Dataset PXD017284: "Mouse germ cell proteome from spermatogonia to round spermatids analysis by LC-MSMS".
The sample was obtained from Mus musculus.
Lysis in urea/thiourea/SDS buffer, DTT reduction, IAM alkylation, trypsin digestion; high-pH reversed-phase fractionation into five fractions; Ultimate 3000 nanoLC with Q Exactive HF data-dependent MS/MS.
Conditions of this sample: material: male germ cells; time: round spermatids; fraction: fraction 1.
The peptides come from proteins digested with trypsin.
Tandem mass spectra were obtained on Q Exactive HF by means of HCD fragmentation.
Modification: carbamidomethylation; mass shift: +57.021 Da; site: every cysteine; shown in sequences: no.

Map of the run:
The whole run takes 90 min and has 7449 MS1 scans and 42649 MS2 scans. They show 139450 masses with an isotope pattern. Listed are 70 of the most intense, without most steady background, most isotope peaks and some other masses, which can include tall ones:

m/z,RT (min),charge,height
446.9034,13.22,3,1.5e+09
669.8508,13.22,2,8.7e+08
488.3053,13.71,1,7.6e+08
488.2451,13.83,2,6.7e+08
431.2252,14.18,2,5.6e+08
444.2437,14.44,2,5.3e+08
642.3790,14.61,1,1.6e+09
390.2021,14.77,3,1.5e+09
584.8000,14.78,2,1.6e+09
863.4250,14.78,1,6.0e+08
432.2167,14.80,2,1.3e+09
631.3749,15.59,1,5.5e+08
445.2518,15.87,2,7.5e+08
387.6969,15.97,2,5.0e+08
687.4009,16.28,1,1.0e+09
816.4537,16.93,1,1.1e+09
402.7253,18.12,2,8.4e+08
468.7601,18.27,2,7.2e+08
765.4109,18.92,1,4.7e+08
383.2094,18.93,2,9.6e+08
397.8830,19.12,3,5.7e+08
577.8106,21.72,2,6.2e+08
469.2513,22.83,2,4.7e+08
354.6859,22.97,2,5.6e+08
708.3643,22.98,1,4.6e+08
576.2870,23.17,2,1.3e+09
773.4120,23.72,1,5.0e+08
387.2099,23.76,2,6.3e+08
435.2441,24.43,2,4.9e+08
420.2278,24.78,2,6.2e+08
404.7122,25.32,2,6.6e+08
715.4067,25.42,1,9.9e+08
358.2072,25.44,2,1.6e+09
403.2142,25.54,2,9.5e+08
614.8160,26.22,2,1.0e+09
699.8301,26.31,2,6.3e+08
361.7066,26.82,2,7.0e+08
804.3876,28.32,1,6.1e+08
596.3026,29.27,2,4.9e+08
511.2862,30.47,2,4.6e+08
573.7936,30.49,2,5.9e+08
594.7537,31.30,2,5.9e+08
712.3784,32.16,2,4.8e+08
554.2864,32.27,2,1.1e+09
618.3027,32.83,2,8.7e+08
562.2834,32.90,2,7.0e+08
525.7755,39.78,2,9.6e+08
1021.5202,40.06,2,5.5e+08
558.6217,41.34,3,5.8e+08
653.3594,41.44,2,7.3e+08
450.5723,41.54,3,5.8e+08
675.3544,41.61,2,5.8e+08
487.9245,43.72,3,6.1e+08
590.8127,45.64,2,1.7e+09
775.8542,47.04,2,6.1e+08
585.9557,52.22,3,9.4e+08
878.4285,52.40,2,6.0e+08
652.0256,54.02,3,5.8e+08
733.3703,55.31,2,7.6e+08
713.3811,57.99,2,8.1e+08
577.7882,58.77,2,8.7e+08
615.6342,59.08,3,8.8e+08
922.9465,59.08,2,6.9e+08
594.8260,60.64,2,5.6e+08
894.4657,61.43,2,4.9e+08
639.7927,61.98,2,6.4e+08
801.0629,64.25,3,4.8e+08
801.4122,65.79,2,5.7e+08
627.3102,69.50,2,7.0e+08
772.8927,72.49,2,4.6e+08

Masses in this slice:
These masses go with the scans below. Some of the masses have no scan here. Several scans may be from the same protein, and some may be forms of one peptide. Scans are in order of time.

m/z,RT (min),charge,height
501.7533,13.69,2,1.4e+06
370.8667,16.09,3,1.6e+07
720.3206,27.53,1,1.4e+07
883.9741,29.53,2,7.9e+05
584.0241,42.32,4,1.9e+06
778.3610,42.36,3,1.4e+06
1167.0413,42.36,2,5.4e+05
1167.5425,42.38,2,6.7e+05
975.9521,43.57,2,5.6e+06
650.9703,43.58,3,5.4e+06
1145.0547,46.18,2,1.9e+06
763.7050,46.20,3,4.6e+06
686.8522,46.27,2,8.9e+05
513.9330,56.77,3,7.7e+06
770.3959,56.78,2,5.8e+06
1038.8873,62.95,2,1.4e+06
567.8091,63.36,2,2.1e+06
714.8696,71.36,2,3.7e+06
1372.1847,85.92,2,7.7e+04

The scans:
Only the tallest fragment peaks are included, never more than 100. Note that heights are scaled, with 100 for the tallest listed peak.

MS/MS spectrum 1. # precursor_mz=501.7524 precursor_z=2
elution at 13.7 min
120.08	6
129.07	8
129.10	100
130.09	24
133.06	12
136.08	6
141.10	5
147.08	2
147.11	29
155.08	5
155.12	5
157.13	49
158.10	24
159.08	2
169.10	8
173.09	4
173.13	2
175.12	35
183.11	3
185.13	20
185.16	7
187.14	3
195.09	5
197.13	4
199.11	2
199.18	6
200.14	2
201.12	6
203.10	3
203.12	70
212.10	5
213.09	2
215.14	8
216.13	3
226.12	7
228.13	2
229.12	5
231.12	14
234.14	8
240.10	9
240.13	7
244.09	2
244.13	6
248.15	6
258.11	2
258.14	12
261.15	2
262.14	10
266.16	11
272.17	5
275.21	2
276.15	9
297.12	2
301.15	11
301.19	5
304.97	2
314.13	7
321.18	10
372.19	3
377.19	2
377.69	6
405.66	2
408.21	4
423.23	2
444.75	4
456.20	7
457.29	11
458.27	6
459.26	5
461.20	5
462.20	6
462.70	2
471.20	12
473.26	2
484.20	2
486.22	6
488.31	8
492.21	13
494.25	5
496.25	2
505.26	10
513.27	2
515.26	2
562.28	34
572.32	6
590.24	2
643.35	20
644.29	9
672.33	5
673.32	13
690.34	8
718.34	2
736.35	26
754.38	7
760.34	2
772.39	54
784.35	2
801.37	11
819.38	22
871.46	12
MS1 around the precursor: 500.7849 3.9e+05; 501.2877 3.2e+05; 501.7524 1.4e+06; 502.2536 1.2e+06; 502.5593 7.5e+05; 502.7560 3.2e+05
Candidate: MVEADRPGK
Confidence in the match: very strong, 99%
Runners-up: n/a
Protein: RNA binding motif protein, X-linked-like-1 (Rbmxl1, Q91VM5) (or a close relative)
Fragment ions:
y1-18: 129.10
a2: 203.12
y7: 772.39
y1: 147.11
y1-17: 130.09
y6: 643.35
b2: 231.12
y8: 871.46
y4: 457.29
y7-18: 754.38
y5: 572.32
y7-18^2: 377.69
y3: 301.19

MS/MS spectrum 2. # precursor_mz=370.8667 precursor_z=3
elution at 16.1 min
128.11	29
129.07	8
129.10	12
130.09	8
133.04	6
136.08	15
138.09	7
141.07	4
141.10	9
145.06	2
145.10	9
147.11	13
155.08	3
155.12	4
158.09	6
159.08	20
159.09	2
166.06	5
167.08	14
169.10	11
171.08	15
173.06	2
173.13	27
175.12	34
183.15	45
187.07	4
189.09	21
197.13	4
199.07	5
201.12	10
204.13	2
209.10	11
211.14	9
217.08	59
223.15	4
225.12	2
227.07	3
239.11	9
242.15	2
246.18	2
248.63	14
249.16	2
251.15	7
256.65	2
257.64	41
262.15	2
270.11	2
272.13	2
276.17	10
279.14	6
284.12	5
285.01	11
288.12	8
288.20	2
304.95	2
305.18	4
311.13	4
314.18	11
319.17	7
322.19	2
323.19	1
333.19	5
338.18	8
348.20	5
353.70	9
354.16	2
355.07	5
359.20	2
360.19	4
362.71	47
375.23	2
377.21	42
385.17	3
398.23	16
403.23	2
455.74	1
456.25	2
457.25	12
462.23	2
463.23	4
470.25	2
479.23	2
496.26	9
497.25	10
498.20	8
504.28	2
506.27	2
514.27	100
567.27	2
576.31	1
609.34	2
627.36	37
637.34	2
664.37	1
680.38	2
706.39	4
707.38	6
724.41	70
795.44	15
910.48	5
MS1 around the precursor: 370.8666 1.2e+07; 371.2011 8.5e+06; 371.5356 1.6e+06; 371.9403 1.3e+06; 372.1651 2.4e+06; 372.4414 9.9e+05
Candidate: VTDAPIHTTR
Confidence in the match: very strong, 99%
Runners-up: n/a
Protein: CDKN2A-interacting protein (Cdkn2aip, Q8BI72)
Fragment ions:
y4: 514.27
y6: 724.41
int(TD): 217.08
y6^2: 362.71
int(PI-28): 183.15
y3: 377.21
y4^2: 257.64
y5: 627.36
y1: 175.12
a2: 173.13
int(TD-28): 189.09
int(DA-28): 159.08
y7^2: 398.23
y7: 795.44
y4-18^2: 248.63
int(AP): 169.10
y5^2: 314.18
y4-17: 497.25
b2: 201.12
y2: 276.17
int(PI): 211.14
y4-18: 496.26
y6-18^2: 353.70
int(AP-28): 141.10
int(HT): 239.11
int(TDA): 288.12
int(IH): 251.15
y1-17: 158.09
y6-17: 707.38
int(TD-18): 199.07
y8: 910.48
int(PIH): 348.20
int(DAP): 284.12
y6-18: 706.39
y5-18^2: 305.18
int(DA): 187.07
int(IH-28): 223.15
int(TDAP): 385.17
y5-18: 609.34
y3-18: 359.20
y9^2: 506.27
int(TDA-18): 270.11
y8^2: 455.74

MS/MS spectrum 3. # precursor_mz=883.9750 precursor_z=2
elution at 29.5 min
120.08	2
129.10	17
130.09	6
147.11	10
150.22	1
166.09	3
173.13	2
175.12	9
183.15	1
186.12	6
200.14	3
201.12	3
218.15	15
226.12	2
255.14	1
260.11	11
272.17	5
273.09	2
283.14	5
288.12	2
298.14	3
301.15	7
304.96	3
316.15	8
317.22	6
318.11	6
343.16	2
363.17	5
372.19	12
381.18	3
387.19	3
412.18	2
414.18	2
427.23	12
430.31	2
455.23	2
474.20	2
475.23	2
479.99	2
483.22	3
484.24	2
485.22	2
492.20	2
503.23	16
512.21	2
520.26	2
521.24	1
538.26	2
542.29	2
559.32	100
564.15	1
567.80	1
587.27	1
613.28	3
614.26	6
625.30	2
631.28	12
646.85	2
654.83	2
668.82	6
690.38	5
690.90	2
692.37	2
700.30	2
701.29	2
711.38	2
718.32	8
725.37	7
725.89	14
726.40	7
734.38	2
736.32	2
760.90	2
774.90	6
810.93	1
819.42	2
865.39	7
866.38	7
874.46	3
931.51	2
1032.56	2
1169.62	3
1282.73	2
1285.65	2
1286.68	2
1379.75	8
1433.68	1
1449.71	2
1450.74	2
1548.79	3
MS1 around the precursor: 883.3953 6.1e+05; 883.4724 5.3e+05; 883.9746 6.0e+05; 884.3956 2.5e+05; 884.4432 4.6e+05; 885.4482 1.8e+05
Candidate: VTDAPIHTTRDELVAK with an M+1 precursor
Confidence in the match: very strong, 99%
Runners-up: n/a
Protein: CDKN2A-interacting protein (Cdkn2aip, Q8BI72)
Fragment ions:
y1-18: 129.10
y2: 218.15
y13^2: 725.89
y1: 147.11
b3: 316.15
y12: 1379.75
b13^2: 725.37
b12^2: 668.82
y3: 317.22
b14^2: 774.90
y1-17: 130.09
y12^2: 690.38
y2-18: 200.14
y10: 1169.62
b2: 201.12
prec-18^2: 874.46
b14: 1548.79
b3-18: 298.14
b4: 387.19
y9: 1032.56
b5: 484.24
b7: 734.38
int(TDA): 288.12
y4: 430.31
a2: 173.13
y11: 1282.73
b13: 1449.71
y8: 931.51

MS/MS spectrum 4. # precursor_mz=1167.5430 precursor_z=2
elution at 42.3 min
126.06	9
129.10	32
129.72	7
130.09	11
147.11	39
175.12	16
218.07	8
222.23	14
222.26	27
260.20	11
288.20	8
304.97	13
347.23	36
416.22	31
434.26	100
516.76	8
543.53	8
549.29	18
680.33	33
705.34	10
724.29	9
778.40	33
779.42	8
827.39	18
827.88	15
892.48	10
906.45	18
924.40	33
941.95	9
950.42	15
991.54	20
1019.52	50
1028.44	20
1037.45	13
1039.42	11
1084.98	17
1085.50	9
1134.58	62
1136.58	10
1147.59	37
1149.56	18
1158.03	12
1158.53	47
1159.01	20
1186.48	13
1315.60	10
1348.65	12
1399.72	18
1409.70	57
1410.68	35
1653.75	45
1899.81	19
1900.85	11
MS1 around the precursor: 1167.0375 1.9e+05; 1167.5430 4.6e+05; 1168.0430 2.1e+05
Candidate: ASTRPQHQIQFDEDMDSSLK with an M+1 precursor
Confidence in the match: very strong, 99%
Runners-up: n/a
Protein: Small ribosomal subunit protein mS31 (Mrps31, Q61733)
Fragment ions:
y4: 434.26
b12: 1409.70
prec-17^2: 1158.53
b14: 1653.75
y1: 147.11
b10: 1147.59
y3: 347.23
y6: 680.33
y8: 924.40
b7: 778.40
y1-18: 129.10
b4: 416.22
b18-18^2: 1028.44
b16: 1899.81
b14^2: 827.39
y5: 549.29
b8: 906.45
b19-18^2: 1084.98
b16^2: 950.42
y10: 1186.48
b18^2: 1037.45
prec-18^2: 1158.03
y1-17: 130.09
y9: 1039.42
y2: 260.20
y16-17: 1900.85
b12^2: 705.34

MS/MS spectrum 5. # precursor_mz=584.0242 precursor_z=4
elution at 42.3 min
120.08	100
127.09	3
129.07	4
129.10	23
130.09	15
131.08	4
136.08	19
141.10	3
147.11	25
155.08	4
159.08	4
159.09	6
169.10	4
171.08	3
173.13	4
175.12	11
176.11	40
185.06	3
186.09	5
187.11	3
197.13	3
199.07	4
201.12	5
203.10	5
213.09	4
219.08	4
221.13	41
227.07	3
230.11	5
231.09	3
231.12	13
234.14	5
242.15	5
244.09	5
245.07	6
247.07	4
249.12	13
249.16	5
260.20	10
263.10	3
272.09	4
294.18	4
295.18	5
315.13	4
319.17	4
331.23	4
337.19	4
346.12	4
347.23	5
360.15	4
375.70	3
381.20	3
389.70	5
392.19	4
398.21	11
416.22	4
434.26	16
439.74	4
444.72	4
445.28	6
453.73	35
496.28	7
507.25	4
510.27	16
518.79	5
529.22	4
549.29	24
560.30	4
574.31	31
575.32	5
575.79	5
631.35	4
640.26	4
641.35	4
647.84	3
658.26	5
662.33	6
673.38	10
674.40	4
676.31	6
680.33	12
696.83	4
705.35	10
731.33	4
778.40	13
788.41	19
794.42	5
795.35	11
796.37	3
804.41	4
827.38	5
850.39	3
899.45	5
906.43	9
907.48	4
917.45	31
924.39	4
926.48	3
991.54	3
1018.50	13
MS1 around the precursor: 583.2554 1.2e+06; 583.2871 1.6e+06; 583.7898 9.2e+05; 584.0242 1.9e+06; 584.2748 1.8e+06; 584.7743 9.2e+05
Candidate: ASTRPQHQIQFDEDMDSSLK
Confidence in the match: very strong, 99%
Runners-up: n/a
Protein: Small ribosomal subunit protein mS31 (Mrps31, Q61733)
Fragment ions:
F immonium: 120.08
b8^2: 453.73
b10^2: 574.31
y1: 147.11
y5: 549.29
y1-18: 129.10
y4: 434.26
b9^2: 510.27
y1-17: 130.09
b7: 778.40
y6: 680.33
y7: 795.35
b4-18: 398.21
b12^2: 705.35
y2: 260.20
int(DE): 245.07
b7^2: 389.70
int(QI): 242.15
int(SL): 201.12
y3: 347.23
b14^2: 827.38
y8: 924.39
b2: 159.08
b4: 416.22
a2: 131.08
int(DM-28): 219.08
b8-18^2: 444.72
int(DM): 247.07
b12-17^2: 696.83
int(SL-28): 173.13
int(FD): 263.10
b11^2: 647.84
int(DE-18): 227.07

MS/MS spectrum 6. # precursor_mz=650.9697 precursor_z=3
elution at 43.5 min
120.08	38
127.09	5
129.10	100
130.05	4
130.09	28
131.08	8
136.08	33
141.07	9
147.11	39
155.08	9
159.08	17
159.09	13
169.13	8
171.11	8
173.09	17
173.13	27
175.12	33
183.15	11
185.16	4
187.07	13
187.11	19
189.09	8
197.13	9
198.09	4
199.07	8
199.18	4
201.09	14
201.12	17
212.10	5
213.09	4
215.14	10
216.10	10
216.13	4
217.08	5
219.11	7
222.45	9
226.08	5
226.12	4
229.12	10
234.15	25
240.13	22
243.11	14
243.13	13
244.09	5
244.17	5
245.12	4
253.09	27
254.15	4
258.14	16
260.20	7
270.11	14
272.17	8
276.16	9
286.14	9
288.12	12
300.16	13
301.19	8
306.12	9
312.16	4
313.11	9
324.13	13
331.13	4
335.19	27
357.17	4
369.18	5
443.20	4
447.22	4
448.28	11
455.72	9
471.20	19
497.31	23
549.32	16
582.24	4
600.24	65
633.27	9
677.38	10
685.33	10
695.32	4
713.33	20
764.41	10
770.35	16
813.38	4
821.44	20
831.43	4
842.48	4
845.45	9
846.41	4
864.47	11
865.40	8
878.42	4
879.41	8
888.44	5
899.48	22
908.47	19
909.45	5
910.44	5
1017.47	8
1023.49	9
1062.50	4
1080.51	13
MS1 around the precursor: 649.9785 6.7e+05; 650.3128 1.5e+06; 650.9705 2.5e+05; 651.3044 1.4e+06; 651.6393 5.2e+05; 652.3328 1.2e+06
Candidate: HDAFELGTGDSGSQTLTSK
Confidence in the match: very strong, 99%
Runners-up: n/a
Protein: Gametogenetin-binding protein 1 (Ggnbp1, Q6K1E7)
Fragment ions:
y1-18: 129.10
b5: 600.24
y1: 147.11
F immonium: 120.08
y1-17: 130.09
y3: 335.19
b2: 253.09
y2: 234.15
y8: 821.44
b6: 713.33
y9: 908.47
b4: 471.20
y5: 549.32
b7: 770.35
y3-18^2: 159.09
y11: 1080.51
int(ELG): 300.16
b3: 324.13
y4: 448.28
a6: 685.33
y7: 764.41
y6: 677.38
int(GTG): 216.10
y10: 1023.49
b3-18: 306.12
int(GTGD): 331.13
int(GTG-18): 198.09
y11-18: 1062.50
y2-18: 216.13
a4: 443.20
b6-18: 695.32
int(FELG): 447.22

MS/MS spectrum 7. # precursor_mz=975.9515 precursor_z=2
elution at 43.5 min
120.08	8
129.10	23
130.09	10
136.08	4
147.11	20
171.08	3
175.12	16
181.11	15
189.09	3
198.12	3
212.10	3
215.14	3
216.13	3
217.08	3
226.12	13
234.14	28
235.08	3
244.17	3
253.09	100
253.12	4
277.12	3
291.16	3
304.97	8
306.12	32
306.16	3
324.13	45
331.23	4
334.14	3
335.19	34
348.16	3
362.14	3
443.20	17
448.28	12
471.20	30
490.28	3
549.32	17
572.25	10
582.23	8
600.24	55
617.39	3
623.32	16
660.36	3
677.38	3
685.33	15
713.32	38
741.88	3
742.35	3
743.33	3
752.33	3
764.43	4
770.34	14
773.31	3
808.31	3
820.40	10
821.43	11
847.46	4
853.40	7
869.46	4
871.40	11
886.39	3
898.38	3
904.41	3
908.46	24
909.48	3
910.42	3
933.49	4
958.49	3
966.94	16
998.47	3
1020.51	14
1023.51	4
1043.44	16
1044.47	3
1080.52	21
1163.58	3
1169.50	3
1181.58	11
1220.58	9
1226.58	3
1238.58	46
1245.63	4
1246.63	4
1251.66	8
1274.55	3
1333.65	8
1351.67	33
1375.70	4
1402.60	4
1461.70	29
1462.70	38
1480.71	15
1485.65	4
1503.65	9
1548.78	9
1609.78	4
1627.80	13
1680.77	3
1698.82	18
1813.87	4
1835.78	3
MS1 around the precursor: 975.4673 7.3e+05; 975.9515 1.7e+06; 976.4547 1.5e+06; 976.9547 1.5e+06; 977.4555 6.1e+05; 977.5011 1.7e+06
Same neutral mass as scan 6, in a different charge state and at about the same time. Shared peaks include that scan's y4, y5, y6, y7, y8, y9, y10 and y11.
Candidate: HDAFELGTGDSGSQTLTSK
Confidence in the match: very strong, 99%
Runners-up: n/a
Protein: Gametogenetin-binding protein 1 (Ggnbp1, Q6K1E7)
Fragment ions:
b2: 253.09
b5: 600.24
y13: 1238.58
b3: 324.13
b6: 713.32
y15-18: 1462.70
y3: 335.19
y14: 1351.67
b3-18: 306.12
b4: 471.20
y2: 234.14
y9: 908.46
y1-18: 129.10
y11: 1080.52
y1: 147.11
y17: 1698.82
a4: 443.20
y5: 549.32
b10: 1043.44
prec-18^2: 966.94
a6: 685.33
y15: 1480.71
b7: 770.34
y16: 1627.80
y4: 448.28
y8: 821.43
b8: 871.40
y12: 1181.58
y1-17: 130.09
y13-18: 1220.58
b15: 1503.65
y14-18: 1333.65
F immonium: 120.08
b5-18: 582.23
b8-18: 853.40
y18: 1813.87
y7: 764.43
y10: 1023.51
b14: 1402.60
y16-18: 1609.78
y2-18: 216.13
b13: 1274.55
b15-18^2: 743.33
a7: 742.35
int(FE): 277.12
b2-18: 235.08
b15^2: 752.33
y6: 677.38
b12-18: 1169.50
int(TL): 215.14
int(TS-18): 171.08
int(TS): 189.09
y6-17: 660.36
int(DAF): 334.14

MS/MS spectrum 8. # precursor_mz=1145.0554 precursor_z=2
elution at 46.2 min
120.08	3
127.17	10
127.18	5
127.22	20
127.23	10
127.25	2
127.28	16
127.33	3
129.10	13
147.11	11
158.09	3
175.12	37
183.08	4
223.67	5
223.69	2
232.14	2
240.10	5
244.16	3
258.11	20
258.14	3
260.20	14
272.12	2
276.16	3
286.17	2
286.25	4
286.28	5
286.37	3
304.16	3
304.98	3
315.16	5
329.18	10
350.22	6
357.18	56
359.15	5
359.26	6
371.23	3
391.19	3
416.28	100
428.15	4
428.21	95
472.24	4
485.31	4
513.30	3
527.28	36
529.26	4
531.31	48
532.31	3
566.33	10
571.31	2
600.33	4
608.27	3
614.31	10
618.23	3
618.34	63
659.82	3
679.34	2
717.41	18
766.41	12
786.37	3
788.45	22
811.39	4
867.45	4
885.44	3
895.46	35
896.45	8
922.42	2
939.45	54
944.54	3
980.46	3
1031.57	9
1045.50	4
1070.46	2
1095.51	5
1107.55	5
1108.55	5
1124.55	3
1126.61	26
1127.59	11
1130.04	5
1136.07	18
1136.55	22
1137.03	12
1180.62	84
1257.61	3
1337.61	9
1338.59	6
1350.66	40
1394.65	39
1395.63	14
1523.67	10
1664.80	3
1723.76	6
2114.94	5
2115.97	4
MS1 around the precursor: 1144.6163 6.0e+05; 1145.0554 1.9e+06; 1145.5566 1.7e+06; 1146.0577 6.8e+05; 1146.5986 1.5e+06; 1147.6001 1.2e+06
Candidate: AQPLRAEEPGVSDQSVFSSER
Confidence in the match: very strong, 98%
Runners-up: n/a
Protein: Lamina-associated polypeptide 2, isoforms alpha/zeta (Tmpo, Q61033)
Fragment ions:
y8: 939.45
b13: 1350.66
y13: 1394.65
y1: 175.12
b8: 895.46
prec-17^2: 1136.55
prec-18^2: 1136.07
b7: 766.41
y14: 1523.67
b5: 566.33
y16: 1723.76
int(QSV): 315.16
int(GVSD): 359.15
b2-17: 183.08
y19^2: 1045.50
y7: 811.39
y2: 304.16
y5-17: 608.27
y3: 391.19
b16: 1664.80
F immonium: 120.08
y1-17: 158.09
y8-17: 922.42

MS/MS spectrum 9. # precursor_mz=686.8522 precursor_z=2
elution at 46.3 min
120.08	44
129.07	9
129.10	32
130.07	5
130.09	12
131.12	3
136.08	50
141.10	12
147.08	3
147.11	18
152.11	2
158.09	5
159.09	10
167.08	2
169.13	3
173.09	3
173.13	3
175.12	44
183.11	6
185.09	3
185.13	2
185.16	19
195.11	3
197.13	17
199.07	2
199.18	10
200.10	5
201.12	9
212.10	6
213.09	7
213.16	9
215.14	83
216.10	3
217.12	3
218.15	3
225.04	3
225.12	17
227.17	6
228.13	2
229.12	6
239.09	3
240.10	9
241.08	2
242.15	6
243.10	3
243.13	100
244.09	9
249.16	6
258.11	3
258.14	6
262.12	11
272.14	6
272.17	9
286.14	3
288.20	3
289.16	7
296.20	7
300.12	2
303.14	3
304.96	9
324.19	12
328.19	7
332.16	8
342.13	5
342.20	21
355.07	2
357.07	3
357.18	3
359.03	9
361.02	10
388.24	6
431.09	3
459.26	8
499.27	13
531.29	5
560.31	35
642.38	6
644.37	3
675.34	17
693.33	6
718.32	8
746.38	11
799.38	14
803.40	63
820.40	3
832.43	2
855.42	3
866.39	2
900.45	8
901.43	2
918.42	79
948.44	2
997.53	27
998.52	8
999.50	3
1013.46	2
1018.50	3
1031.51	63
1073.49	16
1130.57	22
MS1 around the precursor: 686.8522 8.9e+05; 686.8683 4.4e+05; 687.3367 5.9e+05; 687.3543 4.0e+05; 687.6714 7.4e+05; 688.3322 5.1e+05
Candidate: ELVLN[Deamidated]GADTAVNR
Confidence in the match: very strong, 99%
Runners-up: n/a
Protein: Probable E3 ubiquitin-protein ligase HERC4 (Herc4, Q6PAV2)
Fragment ions:
b2: 243.13
a2: 215.14
y9: 918.42
y8: 803.40
y10: 1031.51
y1: 175.12
y5: 560.31
y11: 1130.57
b3: 342.20
int(LV-28): 185.16
y6: 675.34
b2-18: 225.12
b3-18: 324.19
y7: 746.38
int(LV): 213.16
int(LN[Deamidated]-28): 201.12
int(GA): 129.07
int(N[Deamidated]GA): 244.09
y4: 459.26
int(VLN[Deamidated]): 328.19
y2: 289.16
int(LN[Deamidated]): 229.12
y2-17: 272.14
y1-17: 158.09
int(TA): 173.09
int(LN[Deamidated]G): 286.14
int(LN[Deamidated]GA): 357.18

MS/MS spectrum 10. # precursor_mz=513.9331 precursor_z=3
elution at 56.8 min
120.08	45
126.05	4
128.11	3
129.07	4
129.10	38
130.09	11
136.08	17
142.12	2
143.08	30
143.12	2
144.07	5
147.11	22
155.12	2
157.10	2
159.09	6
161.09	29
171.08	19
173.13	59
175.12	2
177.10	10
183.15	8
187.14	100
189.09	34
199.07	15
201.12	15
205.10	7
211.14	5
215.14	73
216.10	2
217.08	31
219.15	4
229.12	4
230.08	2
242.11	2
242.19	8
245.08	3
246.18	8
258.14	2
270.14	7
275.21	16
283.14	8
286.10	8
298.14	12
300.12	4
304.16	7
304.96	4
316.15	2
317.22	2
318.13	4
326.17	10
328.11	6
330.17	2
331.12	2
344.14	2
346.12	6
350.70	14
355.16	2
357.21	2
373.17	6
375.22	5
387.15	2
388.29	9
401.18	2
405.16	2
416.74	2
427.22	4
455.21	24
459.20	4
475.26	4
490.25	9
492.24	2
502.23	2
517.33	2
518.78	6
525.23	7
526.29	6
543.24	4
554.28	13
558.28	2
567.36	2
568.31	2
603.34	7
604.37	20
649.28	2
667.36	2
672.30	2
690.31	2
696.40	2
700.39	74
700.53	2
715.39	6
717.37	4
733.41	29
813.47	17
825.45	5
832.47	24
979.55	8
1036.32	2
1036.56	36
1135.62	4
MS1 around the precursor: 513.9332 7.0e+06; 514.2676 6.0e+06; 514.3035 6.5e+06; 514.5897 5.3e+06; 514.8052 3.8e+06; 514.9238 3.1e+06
Candidate: STDTVGFVESELKK
Confidence in the match: very strong, 99%
Runners-up: n/a
Protein: Gametogenetin-binding protein 1 (Ggnbp1, Q6K1E7)
Fragment ions:
F immonium: 120.08
y1-18: 129.10
y9: 1036.56
b2: 189.09
a2: 161.09
y6: 733.41
y7: 832.47
y1: 147.11
y5: 604.37
b2-18: 171.08
y2: 275.21
int(DTV-18): 298.14
y1-17: 130.09
y3: 388.29
y8: 979.55
b3-18: 286.10
int(VGF): 304.16
int(ESE-18): 328.11
int(DTVG): 373.17
int(ESE): 346.12
y6-18: 715.39
y9^2: 518.78
int(TDT-18): 300.12
y10: 1135.62
int(ESEL): 459.20
int(TDT): 318.13
b6-18: 543.24
y4: 517.33
int(SEL): 330.17
y7^2: 416.74
b4: 405.16
b4-18: 387.15
int(TVG): 258.14
int(DTV): 316.15
b7-18: 690.31

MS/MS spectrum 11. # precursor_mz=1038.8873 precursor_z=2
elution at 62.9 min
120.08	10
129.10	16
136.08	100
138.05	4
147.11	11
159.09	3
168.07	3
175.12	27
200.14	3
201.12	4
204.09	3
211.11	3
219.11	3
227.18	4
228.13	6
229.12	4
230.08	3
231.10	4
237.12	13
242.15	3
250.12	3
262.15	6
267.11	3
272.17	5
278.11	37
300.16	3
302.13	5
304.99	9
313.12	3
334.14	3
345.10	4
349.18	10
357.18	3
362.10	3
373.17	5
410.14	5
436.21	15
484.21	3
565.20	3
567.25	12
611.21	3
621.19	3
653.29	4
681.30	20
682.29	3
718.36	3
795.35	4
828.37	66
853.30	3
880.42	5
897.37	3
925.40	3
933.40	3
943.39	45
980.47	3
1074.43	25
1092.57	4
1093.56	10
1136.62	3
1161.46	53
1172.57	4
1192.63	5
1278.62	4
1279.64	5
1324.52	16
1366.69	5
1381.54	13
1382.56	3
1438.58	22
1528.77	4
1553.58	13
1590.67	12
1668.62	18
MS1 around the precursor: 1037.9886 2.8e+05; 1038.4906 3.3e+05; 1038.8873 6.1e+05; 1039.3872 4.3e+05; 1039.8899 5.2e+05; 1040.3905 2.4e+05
Candidate: GGYMDDGGYSMN[Deamidated]FNMSSSR
Confidence in the match: very strong, 99%
Runners-up: n/a
Protein: RNA binding motif protein, X-linked-like-1 (Rbmxl1, Q91VM5)
Fragment ions:
Y immonium: 136.08
y7: 828.37
y10: 1161.46
y8: 943.39
b3: 278.11
y1: 175.12
y9: 1074.43
y13: 1438.58
y6: 681.30
y15: 1668.62
y11: 1324.52
y4: 436.21
y12: 1381.54
y14: 1553.58
y5: 567.25
y3: 349.18
F immonium: 120.08
y2: 262.15
int(DDGG): 345.10
int(DGG): 230.08
b6-18: 621.19
int(MDD): 362.10
a3: 250.12

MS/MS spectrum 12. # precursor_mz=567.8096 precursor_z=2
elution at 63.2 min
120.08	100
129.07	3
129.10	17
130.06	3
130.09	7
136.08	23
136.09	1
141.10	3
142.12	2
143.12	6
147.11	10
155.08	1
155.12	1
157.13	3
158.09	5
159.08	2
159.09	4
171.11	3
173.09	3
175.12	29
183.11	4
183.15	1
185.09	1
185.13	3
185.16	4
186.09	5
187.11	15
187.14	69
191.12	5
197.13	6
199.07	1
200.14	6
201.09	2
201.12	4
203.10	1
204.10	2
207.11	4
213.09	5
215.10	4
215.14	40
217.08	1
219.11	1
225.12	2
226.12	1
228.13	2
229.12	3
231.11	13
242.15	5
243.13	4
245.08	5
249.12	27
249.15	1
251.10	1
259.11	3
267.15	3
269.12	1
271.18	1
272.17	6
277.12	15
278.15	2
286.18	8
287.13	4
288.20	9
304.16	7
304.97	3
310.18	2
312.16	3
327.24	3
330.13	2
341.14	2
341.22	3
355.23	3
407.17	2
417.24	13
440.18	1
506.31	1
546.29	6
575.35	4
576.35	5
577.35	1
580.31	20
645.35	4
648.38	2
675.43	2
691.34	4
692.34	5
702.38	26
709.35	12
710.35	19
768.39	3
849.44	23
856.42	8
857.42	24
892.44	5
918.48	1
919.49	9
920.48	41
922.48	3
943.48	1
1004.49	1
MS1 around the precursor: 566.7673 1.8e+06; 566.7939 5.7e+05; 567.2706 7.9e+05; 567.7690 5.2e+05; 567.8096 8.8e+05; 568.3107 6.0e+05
Candidate: TLAFGVEELR
Confidence in the match: very strong, 99%
Runners-up: n/a
Protein: Transmembrane and coiled-coil domain-containing protein 6 (Tmco6, Q8BQX5)
Fragment ions:
F immonium: 120.08
a2: 187.14
y8: 920.48
b2: 215.14
y1: 175.12
y6: 702.38
y7: 849.44
y3: 417.24
y2: 288.20
b3: 286.18
y4: 546.29
b2-18: 197.13
int(AF-28): 191.12
y1-17: 158.09
int(EL): 243.13
int(VE-28): 201.12
int(LA-28): 157.13
int(LA): 185.13
int(VE): 229.12
int(EL-18): 225.12
y2-17: 271.18
int(AF): 219.11

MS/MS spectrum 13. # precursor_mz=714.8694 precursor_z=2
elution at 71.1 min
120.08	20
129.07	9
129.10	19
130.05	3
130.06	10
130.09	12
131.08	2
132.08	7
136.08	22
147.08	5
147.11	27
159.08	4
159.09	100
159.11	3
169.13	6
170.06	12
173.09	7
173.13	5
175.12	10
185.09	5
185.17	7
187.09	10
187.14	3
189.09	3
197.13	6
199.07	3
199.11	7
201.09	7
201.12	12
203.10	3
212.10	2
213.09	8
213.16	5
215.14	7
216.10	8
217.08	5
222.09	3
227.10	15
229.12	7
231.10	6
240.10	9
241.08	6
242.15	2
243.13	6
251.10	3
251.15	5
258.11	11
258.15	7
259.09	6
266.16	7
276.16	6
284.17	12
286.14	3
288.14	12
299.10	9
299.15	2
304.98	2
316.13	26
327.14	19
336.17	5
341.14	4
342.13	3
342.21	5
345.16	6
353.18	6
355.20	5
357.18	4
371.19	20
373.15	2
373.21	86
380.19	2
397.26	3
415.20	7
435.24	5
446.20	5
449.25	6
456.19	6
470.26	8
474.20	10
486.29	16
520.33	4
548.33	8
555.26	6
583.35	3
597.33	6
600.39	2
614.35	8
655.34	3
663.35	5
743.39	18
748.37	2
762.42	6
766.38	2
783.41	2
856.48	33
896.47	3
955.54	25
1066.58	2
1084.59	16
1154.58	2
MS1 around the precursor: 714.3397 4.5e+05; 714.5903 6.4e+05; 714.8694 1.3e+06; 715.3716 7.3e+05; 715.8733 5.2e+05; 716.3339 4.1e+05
Candidate: GTWEVLEQLPEK
Confidence in the match: very strong, 99%
Runners-up: n/a
Protein: Gametogenetin-binding protein 1 (Ggnbp1, Q6K1E7)
Fragment ions:
W immonium: 159.09
y3: 373.21
y7: 856.48
y1: 147.11
int(WE): 316.13
y8: 955.54
int(LEQ): 371.19
y1-18: 129.10
b3-18: 327.14
y6: 743.39
y9: 1084.59
y4: 486.29
int(PE): 227.10
y1-17: 130.09
int(TW): 288.14
int(EV-28): 201.12
int(EQ): 258.11
b4: 474.20
int(EQ-18): 240.10
int(VLEQ): 470.26
y5: 614.35
int(WEV): 415.20
int(EV): 229.12
int(VL-28): 185.17
int(PE-28): 199.11
int(LE-28): 215.14
y2-18: 258.15
int(LE): 243.13
b3: 345.16
y2: 276.16
y5-17: 597.33
int(LEQ-18): 353.18
b4-18: 456.19
b5-18: 555.26
int(VL): 213.16
a4: 446.20
y3-18: 355.20
b2: 159.08
a2: 131.08
int(QL): 242.15
y9-18: 1066.58

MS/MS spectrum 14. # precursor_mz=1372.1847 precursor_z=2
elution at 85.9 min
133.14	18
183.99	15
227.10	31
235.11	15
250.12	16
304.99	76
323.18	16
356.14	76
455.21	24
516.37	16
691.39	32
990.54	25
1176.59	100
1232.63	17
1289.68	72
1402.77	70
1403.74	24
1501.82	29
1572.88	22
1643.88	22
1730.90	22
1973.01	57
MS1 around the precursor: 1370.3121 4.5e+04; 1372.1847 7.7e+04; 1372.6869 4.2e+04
Candidate: EDAPEEVGGQSAAVLLGEAEVQQFLR with an M+1 precursor
Confidence in the match: strong, 90%
Runners-up: n/a
Protein: Transmembrane and coiled-coil domain-containing protein 6 (Tmco6, Q8BQX5)
Fragment ions:
y10: 1176.59
int(PEE): 356.14
y11: 1289.68
y12: 1402.77
y19: 1973.01
y5: 691.39
int(PE): 227.10
y13: 1501.82
y8: 990.54
int(PEEV): 455.21
y14: 1572.88
y15: 1643.88

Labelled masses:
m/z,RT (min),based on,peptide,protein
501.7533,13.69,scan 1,MVEADRPGK,Rbmxl1 (or a close relative)
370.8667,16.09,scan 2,VTDAPIHTTR,Cdkn2aip
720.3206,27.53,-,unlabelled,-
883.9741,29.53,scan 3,VTDAPIHTTRDELVAK with an M+1 precursor,Cdkn2aip
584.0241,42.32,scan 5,ASTRPQHQIQFDEDMDSSLK,Mrps31
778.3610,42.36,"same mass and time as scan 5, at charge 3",ASTRPQHQIQFDEDMDSSLK,Mrps31
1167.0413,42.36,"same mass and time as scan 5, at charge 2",ASTRPQHQIQFDEDMDSSLK,Mrps31
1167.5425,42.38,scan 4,ASTRPQHQIQFDEDMDSSLK with an M+1 precursor,Mrps31
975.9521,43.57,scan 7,HDAFELGTGDSGSQTLTSK,Ggnbp1
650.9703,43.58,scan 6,HDAFELGTGDSGSQTLTSK,Ggnbp1
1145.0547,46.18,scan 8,AQPLRAEEPGVSDQSVFSSER,Tmpo
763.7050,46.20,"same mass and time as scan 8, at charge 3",AQPLRAEEPGVSDQSVFSSER,Tmpo
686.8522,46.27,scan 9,ELVLN[Deamidated]GADTAVNR,Herc4
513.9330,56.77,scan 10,STDTVGFVESELKK,Ggnbp1
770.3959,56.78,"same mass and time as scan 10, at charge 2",STDTVGFVESELKK,Ggnbp1
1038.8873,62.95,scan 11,GGYMDDGGYSMN[Deamidated]FNMSSSR,Rbmxl1
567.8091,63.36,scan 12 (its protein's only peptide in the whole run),TLAFGVEELR,Tmco6 (rests on one peptide)
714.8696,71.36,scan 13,GTWEVLEQLPEK,Ggnbp1
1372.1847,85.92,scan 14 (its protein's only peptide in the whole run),EDAPEEVGGQSAAVLLGEAEVQQFLR with an M+1 precursor,Tmco6 (rests on one peptide)

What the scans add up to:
- Scans 1 and 11: 2 peptides of RNA binding motif protein, X-linked-like-1 (Rbmxl1, Q91VM5). These scans cover residues 1-9 and 123-141 of its 388 residues. 1 of the peptides could also come from a close relative.
- Scans 2 and 3: 2 peptides of CDKN2A-interacting protein (Cdkn2aip, Q8BI72). These scans cover residues 102-117 of its 563 residues.
- Scans 6, 7, 10 and 13: 3 peptides of Gametogenetin-binding protein 1 (Ggnbp1, Q6K1E7). These scans cover residues 98-116, 135-146 and 302-315 of its 370 residues.
- Scans 12 and 14: 2 peptides of Transmembrane and coiled-coil domain-containing protein 6 (Tmco6, Q8BQX5). These scans cover residues 11-20 and 47-72 of its 494 residues.